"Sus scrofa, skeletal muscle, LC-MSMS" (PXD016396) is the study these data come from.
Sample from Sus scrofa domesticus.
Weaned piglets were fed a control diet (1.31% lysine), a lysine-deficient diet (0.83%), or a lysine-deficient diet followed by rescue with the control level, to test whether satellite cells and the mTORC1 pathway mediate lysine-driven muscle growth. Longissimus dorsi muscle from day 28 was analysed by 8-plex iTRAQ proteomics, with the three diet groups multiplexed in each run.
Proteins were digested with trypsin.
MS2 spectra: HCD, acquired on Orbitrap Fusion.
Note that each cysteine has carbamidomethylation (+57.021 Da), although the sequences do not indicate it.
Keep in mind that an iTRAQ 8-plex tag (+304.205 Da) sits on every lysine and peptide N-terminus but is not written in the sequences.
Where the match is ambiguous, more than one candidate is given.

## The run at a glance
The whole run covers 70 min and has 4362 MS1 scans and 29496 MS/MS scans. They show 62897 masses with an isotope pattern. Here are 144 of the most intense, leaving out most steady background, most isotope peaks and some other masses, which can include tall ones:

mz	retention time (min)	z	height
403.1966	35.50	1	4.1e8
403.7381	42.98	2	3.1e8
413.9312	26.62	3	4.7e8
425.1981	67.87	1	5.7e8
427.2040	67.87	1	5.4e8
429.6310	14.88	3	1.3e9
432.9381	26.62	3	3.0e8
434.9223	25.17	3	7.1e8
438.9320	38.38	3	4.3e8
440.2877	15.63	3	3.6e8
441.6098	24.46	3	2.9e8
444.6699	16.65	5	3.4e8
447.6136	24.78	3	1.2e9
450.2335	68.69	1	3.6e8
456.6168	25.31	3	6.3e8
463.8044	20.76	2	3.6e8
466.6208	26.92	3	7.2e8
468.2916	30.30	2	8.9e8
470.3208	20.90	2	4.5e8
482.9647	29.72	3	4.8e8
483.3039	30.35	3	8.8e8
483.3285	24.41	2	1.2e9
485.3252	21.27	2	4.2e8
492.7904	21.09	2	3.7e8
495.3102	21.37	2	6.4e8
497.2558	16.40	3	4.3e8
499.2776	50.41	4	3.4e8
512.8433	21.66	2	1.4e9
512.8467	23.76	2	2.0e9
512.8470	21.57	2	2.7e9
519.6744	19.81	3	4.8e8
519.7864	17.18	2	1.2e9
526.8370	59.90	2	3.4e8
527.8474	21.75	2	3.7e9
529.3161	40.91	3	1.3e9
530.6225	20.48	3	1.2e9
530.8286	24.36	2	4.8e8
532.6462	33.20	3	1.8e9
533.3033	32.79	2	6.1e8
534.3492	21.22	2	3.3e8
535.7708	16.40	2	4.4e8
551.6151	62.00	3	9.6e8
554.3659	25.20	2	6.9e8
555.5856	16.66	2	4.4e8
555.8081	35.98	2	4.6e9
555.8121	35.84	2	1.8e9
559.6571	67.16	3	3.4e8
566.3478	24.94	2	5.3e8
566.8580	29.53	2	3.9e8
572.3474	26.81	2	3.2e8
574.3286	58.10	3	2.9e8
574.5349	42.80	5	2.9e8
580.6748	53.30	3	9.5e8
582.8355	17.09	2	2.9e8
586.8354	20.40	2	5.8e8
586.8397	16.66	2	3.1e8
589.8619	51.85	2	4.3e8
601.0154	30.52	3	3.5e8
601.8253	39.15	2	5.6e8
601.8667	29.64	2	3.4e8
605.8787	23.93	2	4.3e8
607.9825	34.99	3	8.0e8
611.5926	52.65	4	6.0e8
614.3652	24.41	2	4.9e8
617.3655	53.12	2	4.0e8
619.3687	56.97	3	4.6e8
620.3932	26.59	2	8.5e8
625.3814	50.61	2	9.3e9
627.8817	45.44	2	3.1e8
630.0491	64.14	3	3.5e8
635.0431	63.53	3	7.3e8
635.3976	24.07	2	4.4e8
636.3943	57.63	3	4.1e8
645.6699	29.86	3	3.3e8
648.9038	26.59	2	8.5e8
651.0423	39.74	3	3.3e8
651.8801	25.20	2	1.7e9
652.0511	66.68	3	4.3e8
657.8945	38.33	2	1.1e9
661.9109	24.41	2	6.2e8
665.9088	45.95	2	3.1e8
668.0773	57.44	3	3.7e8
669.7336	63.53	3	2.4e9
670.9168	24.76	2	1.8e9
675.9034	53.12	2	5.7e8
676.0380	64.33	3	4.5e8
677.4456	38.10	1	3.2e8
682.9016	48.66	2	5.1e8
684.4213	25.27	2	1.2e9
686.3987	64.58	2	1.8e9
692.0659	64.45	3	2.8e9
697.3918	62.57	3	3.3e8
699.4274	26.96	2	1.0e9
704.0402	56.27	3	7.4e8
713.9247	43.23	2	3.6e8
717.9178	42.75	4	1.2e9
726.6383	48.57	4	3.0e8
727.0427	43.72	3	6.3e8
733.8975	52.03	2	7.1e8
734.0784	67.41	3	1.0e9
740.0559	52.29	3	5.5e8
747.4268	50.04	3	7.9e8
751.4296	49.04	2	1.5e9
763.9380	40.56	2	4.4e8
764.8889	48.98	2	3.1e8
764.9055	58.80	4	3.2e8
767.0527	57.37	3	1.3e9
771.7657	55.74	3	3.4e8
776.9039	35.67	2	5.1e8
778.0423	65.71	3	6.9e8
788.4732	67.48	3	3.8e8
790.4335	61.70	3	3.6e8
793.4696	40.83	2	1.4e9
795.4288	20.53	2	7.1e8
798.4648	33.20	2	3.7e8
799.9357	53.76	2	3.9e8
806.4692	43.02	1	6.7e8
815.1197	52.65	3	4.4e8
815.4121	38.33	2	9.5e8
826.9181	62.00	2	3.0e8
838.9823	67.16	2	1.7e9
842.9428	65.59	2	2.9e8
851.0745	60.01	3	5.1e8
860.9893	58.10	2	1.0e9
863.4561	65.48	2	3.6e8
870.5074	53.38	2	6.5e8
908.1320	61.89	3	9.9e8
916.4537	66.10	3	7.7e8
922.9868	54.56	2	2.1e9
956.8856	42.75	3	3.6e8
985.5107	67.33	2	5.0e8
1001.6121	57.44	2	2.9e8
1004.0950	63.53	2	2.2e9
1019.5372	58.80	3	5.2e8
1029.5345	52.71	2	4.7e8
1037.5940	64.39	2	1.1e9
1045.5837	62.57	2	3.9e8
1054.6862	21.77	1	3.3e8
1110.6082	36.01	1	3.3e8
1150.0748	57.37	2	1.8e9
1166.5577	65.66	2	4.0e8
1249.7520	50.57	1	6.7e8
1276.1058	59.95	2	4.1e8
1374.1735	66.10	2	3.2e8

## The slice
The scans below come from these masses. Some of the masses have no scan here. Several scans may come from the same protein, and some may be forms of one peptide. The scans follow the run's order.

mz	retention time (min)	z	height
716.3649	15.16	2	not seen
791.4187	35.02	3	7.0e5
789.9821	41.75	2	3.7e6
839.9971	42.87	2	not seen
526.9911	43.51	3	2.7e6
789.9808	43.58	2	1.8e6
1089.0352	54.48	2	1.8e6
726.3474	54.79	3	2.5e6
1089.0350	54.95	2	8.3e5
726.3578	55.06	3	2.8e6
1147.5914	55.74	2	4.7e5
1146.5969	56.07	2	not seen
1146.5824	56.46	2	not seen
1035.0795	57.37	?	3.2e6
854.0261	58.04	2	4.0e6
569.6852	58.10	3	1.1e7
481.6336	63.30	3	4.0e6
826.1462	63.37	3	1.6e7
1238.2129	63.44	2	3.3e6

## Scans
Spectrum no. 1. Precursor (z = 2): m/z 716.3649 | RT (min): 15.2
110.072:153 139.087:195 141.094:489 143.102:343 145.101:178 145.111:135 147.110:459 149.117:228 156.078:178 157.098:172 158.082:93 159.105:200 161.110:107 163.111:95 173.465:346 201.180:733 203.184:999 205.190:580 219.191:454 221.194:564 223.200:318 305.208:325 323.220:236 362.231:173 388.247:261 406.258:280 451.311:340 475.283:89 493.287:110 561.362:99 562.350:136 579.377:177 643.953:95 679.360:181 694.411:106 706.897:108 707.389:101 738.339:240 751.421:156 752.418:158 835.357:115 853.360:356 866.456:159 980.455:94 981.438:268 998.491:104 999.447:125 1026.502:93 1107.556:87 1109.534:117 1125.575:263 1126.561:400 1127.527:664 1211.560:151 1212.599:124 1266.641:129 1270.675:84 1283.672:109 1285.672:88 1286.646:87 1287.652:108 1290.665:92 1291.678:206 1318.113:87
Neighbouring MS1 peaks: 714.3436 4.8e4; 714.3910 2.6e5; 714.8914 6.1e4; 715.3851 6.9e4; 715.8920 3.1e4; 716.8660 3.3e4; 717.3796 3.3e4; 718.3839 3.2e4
Interpreted peaks: 853.360 = b5; 451.311 = y1; 406.258 = b1; 981.438 = b6; 738.339 = b4; 579.377 = y2; 866.456 = y5; 562.350 = y2-17; 835.357 = b5-18; 694.411 = y3; 561.362 = y2-18; 1026.502 = y6
Top hit: TCGDDQK (98%)

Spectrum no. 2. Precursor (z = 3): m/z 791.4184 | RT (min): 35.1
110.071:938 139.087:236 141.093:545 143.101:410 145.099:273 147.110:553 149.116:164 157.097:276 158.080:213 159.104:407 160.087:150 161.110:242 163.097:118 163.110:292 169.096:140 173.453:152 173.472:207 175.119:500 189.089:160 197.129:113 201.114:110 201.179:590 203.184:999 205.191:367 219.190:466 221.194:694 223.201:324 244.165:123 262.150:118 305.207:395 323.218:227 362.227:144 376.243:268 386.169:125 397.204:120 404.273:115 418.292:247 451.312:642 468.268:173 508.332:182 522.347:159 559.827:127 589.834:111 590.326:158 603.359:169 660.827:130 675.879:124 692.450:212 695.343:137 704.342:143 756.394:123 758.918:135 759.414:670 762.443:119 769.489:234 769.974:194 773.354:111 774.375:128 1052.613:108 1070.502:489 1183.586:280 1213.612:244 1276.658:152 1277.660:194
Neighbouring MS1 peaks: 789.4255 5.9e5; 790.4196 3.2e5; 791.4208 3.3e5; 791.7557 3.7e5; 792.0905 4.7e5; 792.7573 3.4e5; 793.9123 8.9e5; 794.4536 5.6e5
Interpreted peaks: 110.071 = immonium H; 451.312 = y1; 1070.502 = b7; 305.207 = intact tag; 1183.586 = b8; 692.450 = y4; 468.268 = b1; 522.347 = y2; 704.342 = b10^2; 695.343 = b10-18^2; 660.827 = b9^2; 1052.613 = y8
Top hit: YNNGSTELHSSSVGLAK (99%)

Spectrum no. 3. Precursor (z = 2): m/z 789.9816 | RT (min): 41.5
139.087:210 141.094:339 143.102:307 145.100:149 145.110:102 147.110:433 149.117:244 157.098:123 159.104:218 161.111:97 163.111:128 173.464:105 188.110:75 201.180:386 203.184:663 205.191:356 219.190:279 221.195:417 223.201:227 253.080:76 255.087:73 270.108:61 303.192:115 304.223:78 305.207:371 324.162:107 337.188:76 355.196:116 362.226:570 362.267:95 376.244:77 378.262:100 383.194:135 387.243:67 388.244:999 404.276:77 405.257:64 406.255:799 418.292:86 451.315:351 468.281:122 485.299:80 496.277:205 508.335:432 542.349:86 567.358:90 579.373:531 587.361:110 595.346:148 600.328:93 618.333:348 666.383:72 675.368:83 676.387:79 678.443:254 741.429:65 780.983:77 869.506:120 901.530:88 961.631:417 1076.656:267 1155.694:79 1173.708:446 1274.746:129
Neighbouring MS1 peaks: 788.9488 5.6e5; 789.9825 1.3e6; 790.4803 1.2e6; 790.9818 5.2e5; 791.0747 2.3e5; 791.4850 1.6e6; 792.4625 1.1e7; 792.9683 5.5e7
Interpreted peaks: 406.255 = b1; 579.373 = y3; 1173.708 = y9; 508.335 = y2; 961.631 = y7; 451.315 = y1; 618.333 = b3; 1076.656 = y8; 678.443 = y4; 496.277 = internal PN[+0.9840]GIL; 595.346 = internal PN[+0.9840]GILV; 383.194 = internal PN[+0.9840]GI; 587.361 = y9^2; 378.262 = a1; 600.328 = b3-18; 901.530 = b6; 675.368 = b4; 485.299 = b2-18; 780.983 = precursor-18^2; 270.108 = internal PN[+0.9840]G
Top hit: TPN[+0.9840]GILVAGK (99%)

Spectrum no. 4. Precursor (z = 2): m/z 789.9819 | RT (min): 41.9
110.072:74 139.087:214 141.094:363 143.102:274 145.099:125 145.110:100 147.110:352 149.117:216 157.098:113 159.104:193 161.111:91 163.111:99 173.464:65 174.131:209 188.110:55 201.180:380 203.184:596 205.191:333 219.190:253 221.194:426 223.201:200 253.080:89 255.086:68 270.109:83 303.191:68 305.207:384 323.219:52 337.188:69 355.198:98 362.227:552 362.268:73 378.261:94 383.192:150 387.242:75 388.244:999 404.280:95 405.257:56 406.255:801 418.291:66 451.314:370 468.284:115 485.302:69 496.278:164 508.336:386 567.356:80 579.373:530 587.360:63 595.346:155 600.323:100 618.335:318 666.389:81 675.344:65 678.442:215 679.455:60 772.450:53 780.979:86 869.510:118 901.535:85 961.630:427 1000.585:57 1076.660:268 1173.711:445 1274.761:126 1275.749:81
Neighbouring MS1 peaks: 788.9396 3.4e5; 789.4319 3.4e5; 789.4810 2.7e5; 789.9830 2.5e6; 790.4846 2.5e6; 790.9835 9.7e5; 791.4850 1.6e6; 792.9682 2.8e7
Same precursor as scan 3 and at about the same time. The peaks in common include scan 3's y1, y2, y3, y4, y7, y8, y9 and y9^2.
Interpreted peaks: 406.255 = b1; 579.373 = y3; 1173.711 = y9; 961.630 = y7; 508.336 = y2; 451.314 = y1; 618.335 = b3; 1076.660 = y8; 678.442 = y4; 383.192 = internal PN[+0.9840]GI; 600.323 = b3-18; 378.261 = a1; 780.979 = precursor-18^2; 901.535 = b6; 270.109 = internal PN[+0.9840]G; 485.302 = b2-18; 587.360 = y9^2; 1000.585 = b7
Top hit: TPN[+0.9840]GILVAGK (99%)

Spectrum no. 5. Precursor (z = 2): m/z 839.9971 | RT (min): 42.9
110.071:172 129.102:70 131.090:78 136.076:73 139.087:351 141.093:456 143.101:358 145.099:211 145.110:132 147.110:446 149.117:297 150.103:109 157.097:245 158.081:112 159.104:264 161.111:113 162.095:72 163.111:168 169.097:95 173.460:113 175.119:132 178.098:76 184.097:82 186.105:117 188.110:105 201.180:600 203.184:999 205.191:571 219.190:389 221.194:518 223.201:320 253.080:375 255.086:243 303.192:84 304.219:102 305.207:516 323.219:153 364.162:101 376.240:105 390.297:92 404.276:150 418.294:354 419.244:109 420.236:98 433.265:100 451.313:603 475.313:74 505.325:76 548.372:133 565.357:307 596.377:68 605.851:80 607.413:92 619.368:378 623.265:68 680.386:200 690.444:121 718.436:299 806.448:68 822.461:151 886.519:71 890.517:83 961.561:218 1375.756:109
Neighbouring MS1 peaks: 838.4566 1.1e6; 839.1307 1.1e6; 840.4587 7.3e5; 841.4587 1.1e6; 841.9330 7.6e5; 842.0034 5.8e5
Interpreted peaks: 451.313 = y1; 619.368 = b3; 418.294 = b1; 565.357 = y2; 718.436 = b4; 961.561 = y6; 680.386 = y3; 690.444 = a4; 390.297 = a1; 505.325 = b2; 886.519 = b6
Top hit: ISNVPAIN[+0.9840]NK (95%)

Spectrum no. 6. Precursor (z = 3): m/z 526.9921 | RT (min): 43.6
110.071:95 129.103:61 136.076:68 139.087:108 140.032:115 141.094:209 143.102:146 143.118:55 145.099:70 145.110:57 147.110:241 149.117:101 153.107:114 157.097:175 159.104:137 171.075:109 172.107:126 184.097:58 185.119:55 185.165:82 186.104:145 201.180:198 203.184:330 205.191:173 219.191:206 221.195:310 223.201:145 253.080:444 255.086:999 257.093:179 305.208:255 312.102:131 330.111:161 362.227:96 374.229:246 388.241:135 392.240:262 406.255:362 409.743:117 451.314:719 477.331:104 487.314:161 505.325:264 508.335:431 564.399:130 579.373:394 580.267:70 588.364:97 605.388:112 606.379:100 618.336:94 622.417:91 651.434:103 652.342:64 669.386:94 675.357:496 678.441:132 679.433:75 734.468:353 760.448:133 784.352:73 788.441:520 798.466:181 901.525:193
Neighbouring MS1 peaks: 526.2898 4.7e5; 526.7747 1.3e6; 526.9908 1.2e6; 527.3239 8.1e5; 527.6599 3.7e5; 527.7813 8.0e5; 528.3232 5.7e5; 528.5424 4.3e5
Same neutral mass as scan 4, in a different charge state, but 2 min later. The peaks in common include scan 4's b1, b3, b6, y1, y2, y3 and y4.
Interpreted peaks: 451.314 = y1; 788.441 = b5; 675.357 = b4; 508.335 = y2; 579.373 = y3; 406.255 = b1; 901.525 = b6; 760.448 = a5; 678.441 = y4; 618.336 = b3
Top hit: TPN[+0.9840]GILVAGK (95%)

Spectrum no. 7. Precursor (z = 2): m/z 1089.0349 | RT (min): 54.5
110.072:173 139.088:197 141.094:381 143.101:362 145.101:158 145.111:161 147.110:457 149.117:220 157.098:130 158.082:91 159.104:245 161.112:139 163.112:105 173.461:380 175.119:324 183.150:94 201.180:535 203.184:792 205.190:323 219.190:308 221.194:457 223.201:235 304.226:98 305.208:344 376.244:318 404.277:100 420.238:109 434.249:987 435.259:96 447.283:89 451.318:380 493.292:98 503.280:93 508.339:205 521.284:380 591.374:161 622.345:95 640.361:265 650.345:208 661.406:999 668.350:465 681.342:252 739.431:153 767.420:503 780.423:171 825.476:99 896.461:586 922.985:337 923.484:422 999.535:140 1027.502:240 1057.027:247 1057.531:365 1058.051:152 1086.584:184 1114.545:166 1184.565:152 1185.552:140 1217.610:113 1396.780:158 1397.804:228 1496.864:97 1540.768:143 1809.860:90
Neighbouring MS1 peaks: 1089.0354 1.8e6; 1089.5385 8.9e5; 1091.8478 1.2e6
Interpreted peaks: 434.249 = b1; 896.461 = b5; 767.420 = b4; 668.350 = b3; 451.318 = y1; 521.284 = b2; 640.361 = a3; 1027.502 = b6; 650.345 = b3-18; 508.339 = y2; 1114.545 = b7; 591.374 = y3-64; 999.535 = y7-64; 1217.610 = y9-64; 825.476 = y5-64; 493.292 = a2; 503.280 = b2-18
Top hit: ESFVEMSSSSFM[+15.9949]GK (95%)

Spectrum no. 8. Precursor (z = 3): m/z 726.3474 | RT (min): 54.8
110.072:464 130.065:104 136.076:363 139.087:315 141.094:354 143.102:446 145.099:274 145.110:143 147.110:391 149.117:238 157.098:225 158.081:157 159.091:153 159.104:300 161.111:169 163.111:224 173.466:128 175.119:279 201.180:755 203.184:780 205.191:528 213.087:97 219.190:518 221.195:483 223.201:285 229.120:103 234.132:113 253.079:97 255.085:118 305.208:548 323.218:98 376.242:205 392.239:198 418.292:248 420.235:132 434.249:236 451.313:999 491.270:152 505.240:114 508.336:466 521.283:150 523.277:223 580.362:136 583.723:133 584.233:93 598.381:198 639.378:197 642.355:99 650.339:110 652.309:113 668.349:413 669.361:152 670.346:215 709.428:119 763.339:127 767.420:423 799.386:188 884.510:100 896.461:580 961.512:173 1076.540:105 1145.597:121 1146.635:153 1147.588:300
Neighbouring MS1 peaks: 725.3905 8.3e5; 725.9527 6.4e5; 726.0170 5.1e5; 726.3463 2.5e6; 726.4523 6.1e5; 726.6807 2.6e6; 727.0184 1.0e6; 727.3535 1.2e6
The same neutral mass as scan 7, at another charge and at about the same time. A modification may sit on another residue here, which would move the fragments between the two sites. Shared peaks include that scan's b1, b2, b3, b4, b5, y1 and y2.
Interpreted peaks: 451.313 = y1; 896.461 = b5; 305.208 = intact tag; 508.336 = y2; 767.420 = b4; 668.349 = b3; 434.249 = b1; 639.378 = y3; 521.283 = b2; 650.339 = b3-18
Top hit: ESFVEM[+15.9949]SSSSFMGK (85%); else something unlisted (15%)

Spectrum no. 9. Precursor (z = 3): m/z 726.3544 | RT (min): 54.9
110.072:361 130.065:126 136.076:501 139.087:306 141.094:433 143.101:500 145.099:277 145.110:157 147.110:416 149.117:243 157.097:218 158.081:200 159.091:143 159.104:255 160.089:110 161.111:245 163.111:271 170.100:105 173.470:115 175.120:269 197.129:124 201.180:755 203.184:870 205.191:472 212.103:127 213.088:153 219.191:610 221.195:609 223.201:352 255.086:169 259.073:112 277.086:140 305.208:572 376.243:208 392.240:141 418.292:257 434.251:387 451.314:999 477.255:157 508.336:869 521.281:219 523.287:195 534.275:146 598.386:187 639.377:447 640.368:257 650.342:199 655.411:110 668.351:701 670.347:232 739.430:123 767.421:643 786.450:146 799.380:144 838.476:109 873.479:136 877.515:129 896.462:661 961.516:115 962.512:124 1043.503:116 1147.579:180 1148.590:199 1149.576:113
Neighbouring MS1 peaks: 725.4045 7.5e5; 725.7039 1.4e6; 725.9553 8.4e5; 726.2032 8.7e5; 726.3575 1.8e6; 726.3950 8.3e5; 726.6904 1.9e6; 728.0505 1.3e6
The same neutral mass as scan 7, in a different charge state and at about the same time. A modification may sit on another residue here, which would move the fragments between the two sites. Recurring here: scan 7's b1, b2, b3, b4, b5, y1 and y2.
Interpreted peaks: 451.314 = y1; 508.336 = y2; 668.351 = b3; 896.462 = b5; 767.421 = b4; 639.377 = y3; 434.251 = b1; 640.368 = a3; 521.281 = b2; 650.342 = b3-18; 786.450 = y4; 873.479 = y5; 739.430 = a4; 1043.503 = b6
Top hit: ESFVEM[+15.9949]SSSSFMGK (99%)

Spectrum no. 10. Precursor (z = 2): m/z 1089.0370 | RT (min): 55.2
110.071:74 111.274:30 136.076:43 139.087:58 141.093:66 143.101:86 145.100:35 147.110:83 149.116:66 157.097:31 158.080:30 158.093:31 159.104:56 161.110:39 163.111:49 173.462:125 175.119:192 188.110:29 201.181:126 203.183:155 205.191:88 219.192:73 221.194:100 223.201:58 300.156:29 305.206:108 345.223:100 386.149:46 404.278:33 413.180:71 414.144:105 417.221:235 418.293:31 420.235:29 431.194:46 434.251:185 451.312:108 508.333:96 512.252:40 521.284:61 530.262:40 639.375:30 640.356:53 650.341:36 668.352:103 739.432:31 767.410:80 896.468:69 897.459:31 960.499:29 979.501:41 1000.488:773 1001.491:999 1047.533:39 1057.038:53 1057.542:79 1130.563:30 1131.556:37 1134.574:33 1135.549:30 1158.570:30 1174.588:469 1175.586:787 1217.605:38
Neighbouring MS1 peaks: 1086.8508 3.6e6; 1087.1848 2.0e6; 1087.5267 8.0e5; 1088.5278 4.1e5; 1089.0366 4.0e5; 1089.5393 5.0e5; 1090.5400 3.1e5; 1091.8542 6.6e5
The same precursor as scan 7. A modification may sit on another residue here, which would move the fragments between the two sites. Shared peaks include that scan's b1, b2, b3, b4, b5, y1 and y2.
Interpreted peaks: 434.251 = b1; 451.312 = y1; 668.352 = b3; 508.333 = y2; 767.410 = b4; 896.468 = b5; 521.284 = b2; 640.356 = a3; 979.501 = b6-64; 1047.533 = y7; 1217.605 = y9-64; 650.341 = b3-18; 1134.574 = y8; 639.375 = y3; 960.499 = y6
Top hit: ESFVEM[+15.9949]SSSSFMGK (90%)

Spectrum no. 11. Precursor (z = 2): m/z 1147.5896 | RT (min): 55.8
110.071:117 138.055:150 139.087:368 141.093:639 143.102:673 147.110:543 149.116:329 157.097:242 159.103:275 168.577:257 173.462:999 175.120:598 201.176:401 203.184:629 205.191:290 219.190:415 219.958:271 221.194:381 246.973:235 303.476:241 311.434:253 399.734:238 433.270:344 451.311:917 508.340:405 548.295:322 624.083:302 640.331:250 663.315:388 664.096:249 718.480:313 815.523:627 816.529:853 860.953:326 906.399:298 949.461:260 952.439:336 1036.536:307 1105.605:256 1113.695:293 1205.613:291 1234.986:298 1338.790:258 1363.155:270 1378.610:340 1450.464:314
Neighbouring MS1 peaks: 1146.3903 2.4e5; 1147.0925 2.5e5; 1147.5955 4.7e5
Interpreted peaks: 451.311 = y1; 816.529 = y5 M+1; 815.523 = y5; 508.340 = y2; 663.315 = b3; 433.270 = b1; 952.439 = b6; 548.295 = b2; 718.480 = y4
Top hit: QDDMASFYNTPPLGK as its M+2 isotope (98%)

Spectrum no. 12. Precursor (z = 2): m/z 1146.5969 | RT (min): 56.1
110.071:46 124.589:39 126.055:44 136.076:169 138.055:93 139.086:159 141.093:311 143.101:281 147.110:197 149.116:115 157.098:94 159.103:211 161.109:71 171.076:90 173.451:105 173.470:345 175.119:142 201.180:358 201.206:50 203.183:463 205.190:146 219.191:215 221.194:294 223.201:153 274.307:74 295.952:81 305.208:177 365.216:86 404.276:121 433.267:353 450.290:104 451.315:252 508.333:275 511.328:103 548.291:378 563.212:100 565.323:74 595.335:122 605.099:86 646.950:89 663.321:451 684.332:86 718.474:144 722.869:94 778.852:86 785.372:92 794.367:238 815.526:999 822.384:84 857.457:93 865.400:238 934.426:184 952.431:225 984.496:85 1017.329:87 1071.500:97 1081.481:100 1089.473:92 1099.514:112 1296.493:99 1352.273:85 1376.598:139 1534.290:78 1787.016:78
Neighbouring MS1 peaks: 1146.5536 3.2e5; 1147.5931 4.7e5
Interpreted peaks: 815.526 = y5; 663.321 = b3; 548.291 = b2; 433.267 = b1; 508.333 = y2; 451.315 = y1; 794.367 = b4; 865.400 = b5; 952.431 = b6; 934.426 = b6-18; 136.076 = immonium Y; 718.474 = y4; 1376.598 = b9; 1099.514 = b7; 1081.481 = b7-18; 1071.500 = a7; 365.216 = internal PPLG
Top hit: QDDMASFYNTPPLGK (99%)

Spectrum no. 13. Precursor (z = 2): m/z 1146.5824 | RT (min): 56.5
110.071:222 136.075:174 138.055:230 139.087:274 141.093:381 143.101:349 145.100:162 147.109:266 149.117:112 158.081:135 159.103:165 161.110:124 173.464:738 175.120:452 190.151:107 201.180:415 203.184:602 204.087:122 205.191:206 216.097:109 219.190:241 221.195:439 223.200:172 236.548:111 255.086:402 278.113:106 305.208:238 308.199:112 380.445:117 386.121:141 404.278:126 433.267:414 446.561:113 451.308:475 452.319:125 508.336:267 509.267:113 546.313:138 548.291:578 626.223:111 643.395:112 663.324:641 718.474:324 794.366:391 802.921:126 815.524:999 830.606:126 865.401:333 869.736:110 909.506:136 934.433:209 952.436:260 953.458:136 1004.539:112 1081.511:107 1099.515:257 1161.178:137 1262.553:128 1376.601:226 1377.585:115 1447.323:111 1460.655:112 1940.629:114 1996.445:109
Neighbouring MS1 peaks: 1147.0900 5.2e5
Same precursor as scan 12 and at about the same time. The peaks in common include that scan's b4, b5, b6, b7, b9, y2, y4 and y5.
Interpreted peaks: 815.524 = y5; 663.324 = b3; 548.291 = b2; 433.267 = b1; 794.366 = b4; 865.401 = b5; 718.474 = y4; 508.336 = y2; 952.436 = b6; 1099.515 = b7; 1376.601 = b9; 934.433 = b6-18; 136.075 = immonium Y; 1262.553 = b8; 1460.655 = b10-17; 1081.511 = b7-18
Top hit: QDDMASFYNTPPLGK (99%)

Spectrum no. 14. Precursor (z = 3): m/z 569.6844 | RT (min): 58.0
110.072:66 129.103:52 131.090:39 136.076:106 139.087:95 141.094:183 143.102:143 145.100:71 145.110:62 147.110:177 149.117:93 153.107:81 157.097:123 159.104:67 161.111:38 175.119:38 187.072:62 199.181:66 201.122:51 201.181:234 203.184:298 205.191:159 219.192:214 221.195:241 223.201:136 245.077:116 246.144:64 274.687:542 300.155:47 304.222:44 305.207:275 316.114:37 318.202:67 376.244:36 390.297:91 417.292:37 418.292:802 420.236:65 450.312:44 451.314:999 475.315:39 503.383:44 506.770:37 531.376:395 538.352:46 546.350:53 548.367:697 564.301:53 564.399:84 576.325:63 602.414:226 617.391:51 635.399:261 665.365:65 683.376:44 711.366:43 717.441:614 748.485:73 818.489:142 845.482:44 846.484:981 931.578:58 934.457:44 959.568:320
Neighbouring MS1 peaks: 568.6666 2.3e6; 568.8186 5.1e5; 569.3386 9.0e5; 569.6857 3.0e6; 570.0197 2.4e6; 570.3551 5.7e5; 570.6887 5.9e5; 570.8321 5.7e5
Interpreted peaks: 451.314 = y1; 846.484 = b5; 418.292 = b1; 548.367 = y2; 717.441 = b4; 274.687 = y2^2; 531.376 = b2; 959.568 = b6; 635.399 = y3; 602.414 = b3; 818.489 = a5; 245.077 = internal DE; 390.297 = a1; 748.485 = y4; 318.202 = y3^2; 187.072 = internal AD; 617.391 = y3-18; 201.122 = internal IS; 300.155 = internal LAD; 503.383 = a2; 316.114 = internal ADE
Top hit: LLADELISPK (99%)

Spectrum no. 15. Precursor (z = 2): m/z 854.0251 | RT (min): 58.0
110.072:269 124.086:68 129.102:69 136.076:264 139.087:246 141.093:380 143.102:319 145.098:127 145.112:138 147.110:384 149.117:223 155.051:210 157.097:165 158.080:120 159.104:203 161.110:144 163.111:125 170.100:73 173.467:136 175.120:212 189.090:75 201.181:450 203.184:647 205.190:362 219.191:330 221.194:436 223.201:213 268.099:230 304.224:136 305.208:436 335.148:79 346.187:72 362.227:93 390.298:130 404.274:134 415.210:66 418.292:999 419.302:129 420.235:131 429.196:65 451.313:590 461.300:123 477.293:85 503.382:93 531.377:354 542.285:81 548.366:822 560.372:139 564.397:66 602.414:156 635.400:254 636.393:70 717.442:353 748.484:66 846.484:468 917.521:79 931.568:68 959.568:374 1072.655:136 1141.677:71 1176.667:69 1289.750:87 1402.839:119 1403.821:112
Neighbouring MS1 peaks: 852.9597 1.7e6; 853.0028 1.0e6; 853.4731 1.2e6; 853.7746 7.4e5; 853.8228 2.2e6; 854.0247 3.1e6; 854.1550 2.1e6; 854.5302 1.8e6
Same neutral mass as scan 14, in a different charge state and at about the same time. Recurring here: scan 14's b3, b4, b5, b6, y1, y2, y3 and y4.
Interpreted peaks: 418.292 = b1; 548.366 = y2; 451.313 = y1; 846.484 = b5; 959.568 = b6; 531.377 = b2; 717.442 = b4; 635.400 = y3; 602.414 = b3; 1072.655 = b7; 390.298 = a1; 503.382 = a2; 1289.750 = y9; 1141.677 = b8-18; 1176.667 = y8; 931.568 = a6; 748.484 = y4; 429.196 = internal LADE
Top hit: LLADELISPK (99%)

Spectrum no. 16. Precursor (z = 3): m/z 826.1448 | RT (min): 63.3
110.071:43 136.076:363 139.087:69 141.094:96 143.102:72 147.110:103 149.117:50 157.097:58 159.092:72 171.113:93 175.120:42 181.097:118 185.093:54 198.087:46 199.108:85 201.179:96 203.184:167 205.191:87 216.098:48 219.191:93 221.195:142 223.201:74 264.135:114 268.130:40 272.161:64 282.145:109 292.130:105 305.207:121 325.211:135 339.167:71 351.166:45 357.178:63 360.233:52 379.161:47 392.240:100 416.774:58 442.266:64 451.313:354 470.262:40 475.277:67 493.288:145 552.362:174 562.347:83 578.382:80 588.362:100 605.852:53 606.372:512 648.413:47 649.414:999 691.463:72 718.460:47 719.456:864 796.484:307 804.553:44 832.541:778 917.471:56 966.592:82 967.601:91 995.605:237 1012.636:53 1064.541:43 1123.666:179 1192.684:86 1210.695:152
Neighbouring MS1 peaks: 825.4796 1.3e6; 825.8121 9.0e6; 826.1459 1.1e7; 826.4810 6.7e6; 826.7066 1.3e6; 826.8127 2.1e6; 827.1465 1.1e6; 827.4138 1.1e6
Interpreted peaks: 649.414 = y3; 719.456 = b4; 832.541 = b5; 606.372 = b3; 136.076 = immonium Y; 451.313 = y1; 796.484 = y4; 995.605 = b6; 1123.666 = b7; 552.362 = y2; 1210.695 = b8; 493.288 = b2; 325.211 = y3^2; 181.097 = internal PT-18; 264.135 = internal YQ-28; 292.130 = internal YQ; 392.240 = b1; 588.362 = b3-18; 171.113 = internal GL; 967.601 = a6; 1192.684 = b8-18; 199.108 = internal PT; 966.592 = y6; 578.382 = a3; 691.463 = a4; 475.277 = b2-18; 272.161 = internal TGL; 157.097 = internal SP-28; 185.093 = internal SP; 216.098 = internal QS; 379.161 = internal YQS; 198.087 = internal QS-18
Top hit: STLLLYQSPTTGLFPTK as its M+1 isotope (99%)

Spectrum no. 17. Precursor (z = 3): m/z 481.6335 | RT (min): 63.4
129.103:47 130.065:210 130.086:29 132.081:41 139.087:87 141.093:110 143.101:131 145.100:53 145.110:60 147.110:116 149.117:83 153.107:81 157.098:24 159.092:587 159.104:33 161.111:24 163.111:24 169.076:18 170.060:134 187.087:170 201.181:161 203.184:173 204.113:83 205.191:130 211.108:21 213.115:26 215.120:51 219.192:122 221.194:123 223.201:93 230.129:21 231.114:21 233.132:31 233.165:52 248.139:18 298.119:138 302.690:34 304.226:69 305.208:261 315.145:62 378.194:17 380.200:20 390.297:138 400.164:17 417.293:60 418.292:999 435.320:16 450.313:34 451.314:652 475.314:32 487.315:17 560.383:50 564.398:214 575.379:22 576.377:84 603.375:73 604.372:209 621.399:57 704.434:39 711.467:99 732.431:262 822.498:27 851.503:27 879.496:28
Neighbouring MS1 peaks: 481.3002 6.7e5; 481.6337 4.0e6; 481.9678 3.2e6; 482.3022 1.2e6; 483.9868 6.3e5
Interpreted peaks: 451.314 = y1; 732.431 = b4; 564.398 = y2; 711.467 = y3; 704.434 = a4; 879.496 = b5; 851.503 = a5
Top hit: PSSRFLK (30%); else N[+0.9840]ALQFIK (25%); else something unlisted (45%)
More than one sequence is compatible with the scan.

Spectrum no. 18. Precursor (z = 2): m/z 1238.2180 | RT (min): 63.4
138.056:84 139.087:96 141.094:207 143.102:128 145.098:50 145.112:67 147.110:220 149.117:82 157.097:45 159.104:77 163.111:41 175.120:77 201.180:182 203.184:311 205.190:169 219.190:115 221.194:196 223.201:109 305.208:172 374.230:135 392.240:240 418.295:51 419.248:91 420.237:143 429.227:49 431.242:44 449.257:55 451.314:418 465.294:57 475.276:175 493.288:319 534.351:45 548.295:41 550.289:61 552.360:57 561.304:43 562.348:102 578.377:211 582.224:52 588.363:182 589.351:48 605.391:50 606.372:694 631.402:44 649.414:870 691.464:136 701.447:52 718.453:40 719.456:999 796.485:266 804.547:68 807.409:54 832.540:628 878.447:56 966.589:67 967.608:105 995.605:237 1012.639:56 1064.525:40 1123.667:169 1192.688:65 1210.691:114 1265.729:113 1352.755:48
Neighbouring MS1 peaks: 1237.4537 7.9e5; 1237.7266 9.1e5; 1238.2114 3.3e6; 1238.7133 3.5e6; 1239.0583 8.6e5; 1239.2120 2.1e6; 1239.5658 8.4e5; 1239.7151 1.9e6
Interpreted peaks: 719.456 = b4; 649.414 = y3; 606.372 = b3; 832.540 = b5; 451.314 = y1; 493.288 = b2; 796.485 = y4; 392.240 = b1; 995.605 = b6; 578.377 = a3; 588.363 = b3-18; 475.276 = b2-18; 305.208 = intact tag; 1123.667 = b7; 691.464 = a4; 1210.691 = b8; 1265.729 = y9; 967.608 = a6; 804.547 = a5; 966.589 = y6; 1192.688 = b8-18; 552.360 = y2; 465.294 = a2; 701.447 = b4-18; 1352.755 = y10; 534.351 = y2-18; 631.402 = y3-18
Top hit: STLLLYQSPTTGLFPTK (99%)

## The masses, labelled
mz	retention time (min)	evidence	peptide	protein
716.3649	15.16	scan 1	TCGDDQK	Phosphorylase b kinase regulatory subunit (A0A8D1KB39)
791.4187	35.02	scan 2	YNNGSTELHSSSVGLAK	Phosphorylase b kinase regulatory subunit (A0A8D1KB39)
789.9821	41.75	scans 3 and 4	TPN[+0.9840]GILVAGK	Phosphorylase b kinase regulatory subunit (A0A8D1KB39)
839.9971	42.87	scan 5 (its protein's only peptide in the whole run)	ISNVPAIN[+0.9840]NK	PRELP (rests on one peptide)
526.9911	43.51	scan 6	TPN[+0.9840]GILVAGK	Phosphorylase b kinase regulatory subunit (A0A8D1KB39)
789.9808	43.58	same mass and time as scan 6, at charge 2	TPN[+0.9840]GILVAGK	Phosphorylase b kinase regulatory subunit (A0A8D1KB39)
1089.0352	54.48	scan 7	ESFVEMSSSSFM[+15.9949]GK	Titin (A0A8D0VAN1)
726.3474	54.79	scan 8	ESFVEM[+15.9949]SSSSFMGK	Titin (A0A8D0VAN1)
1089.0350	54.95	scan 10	ESFVEM[+15.9949]SSSSFMGK	Titin (A0A8D0VAN1)
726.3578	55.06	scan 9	ESFVEM[+15.9949]SSSSFMGK	Titin (A0A8D0VAN1)
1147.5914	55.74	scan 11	QDDMASFYNTPPLGK as its M+2 isotope	Phosphorylase b kinase regulatory subunit (A0A8D1KB39)
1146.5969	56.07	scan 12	QDDMASFYNTPPLGK	Phosphorylase b kinase regulatory subunit (A0A8D1KB39)
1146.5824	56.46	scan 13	QDDMASFYNTPPLGK	Phosphorylase b kinase regulatory subunit (A0A8D1KB39)
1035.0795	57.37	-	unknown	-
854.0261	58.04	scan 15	LLADELISPK	Phosphorylase b kinase regulatory subunit (A0A8D1KB39)
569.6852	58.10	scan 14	LLADELISPK	Phosphorylase b kinase regulatory subunit (A0A8D1KB39)
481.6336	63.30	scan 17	PSSRFLK (only a guess)	-
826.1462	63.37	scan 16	STLLLYQSPTTGLFPTK as its M+1 isotope	Phosphorylase b kinase regulatory subunit (A0A8D1KB39)
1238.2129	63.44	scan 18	STLLLYQSPTTGLFPTK	Phosphorylase b kinase regulatory subunit (A0A8D1KB39)

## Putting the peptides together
- Scans 1, 2, 3, 4, 6, 11, 12, 13, 14, 15, 16 and 18: 6 peptides of Phosphorylase b kinase regulatory subunit (A0A8D1KB39). These scans cover residues 159-182, 328-344, 554-563, 1053-1062 and 1149-1163 of its 1194 residues.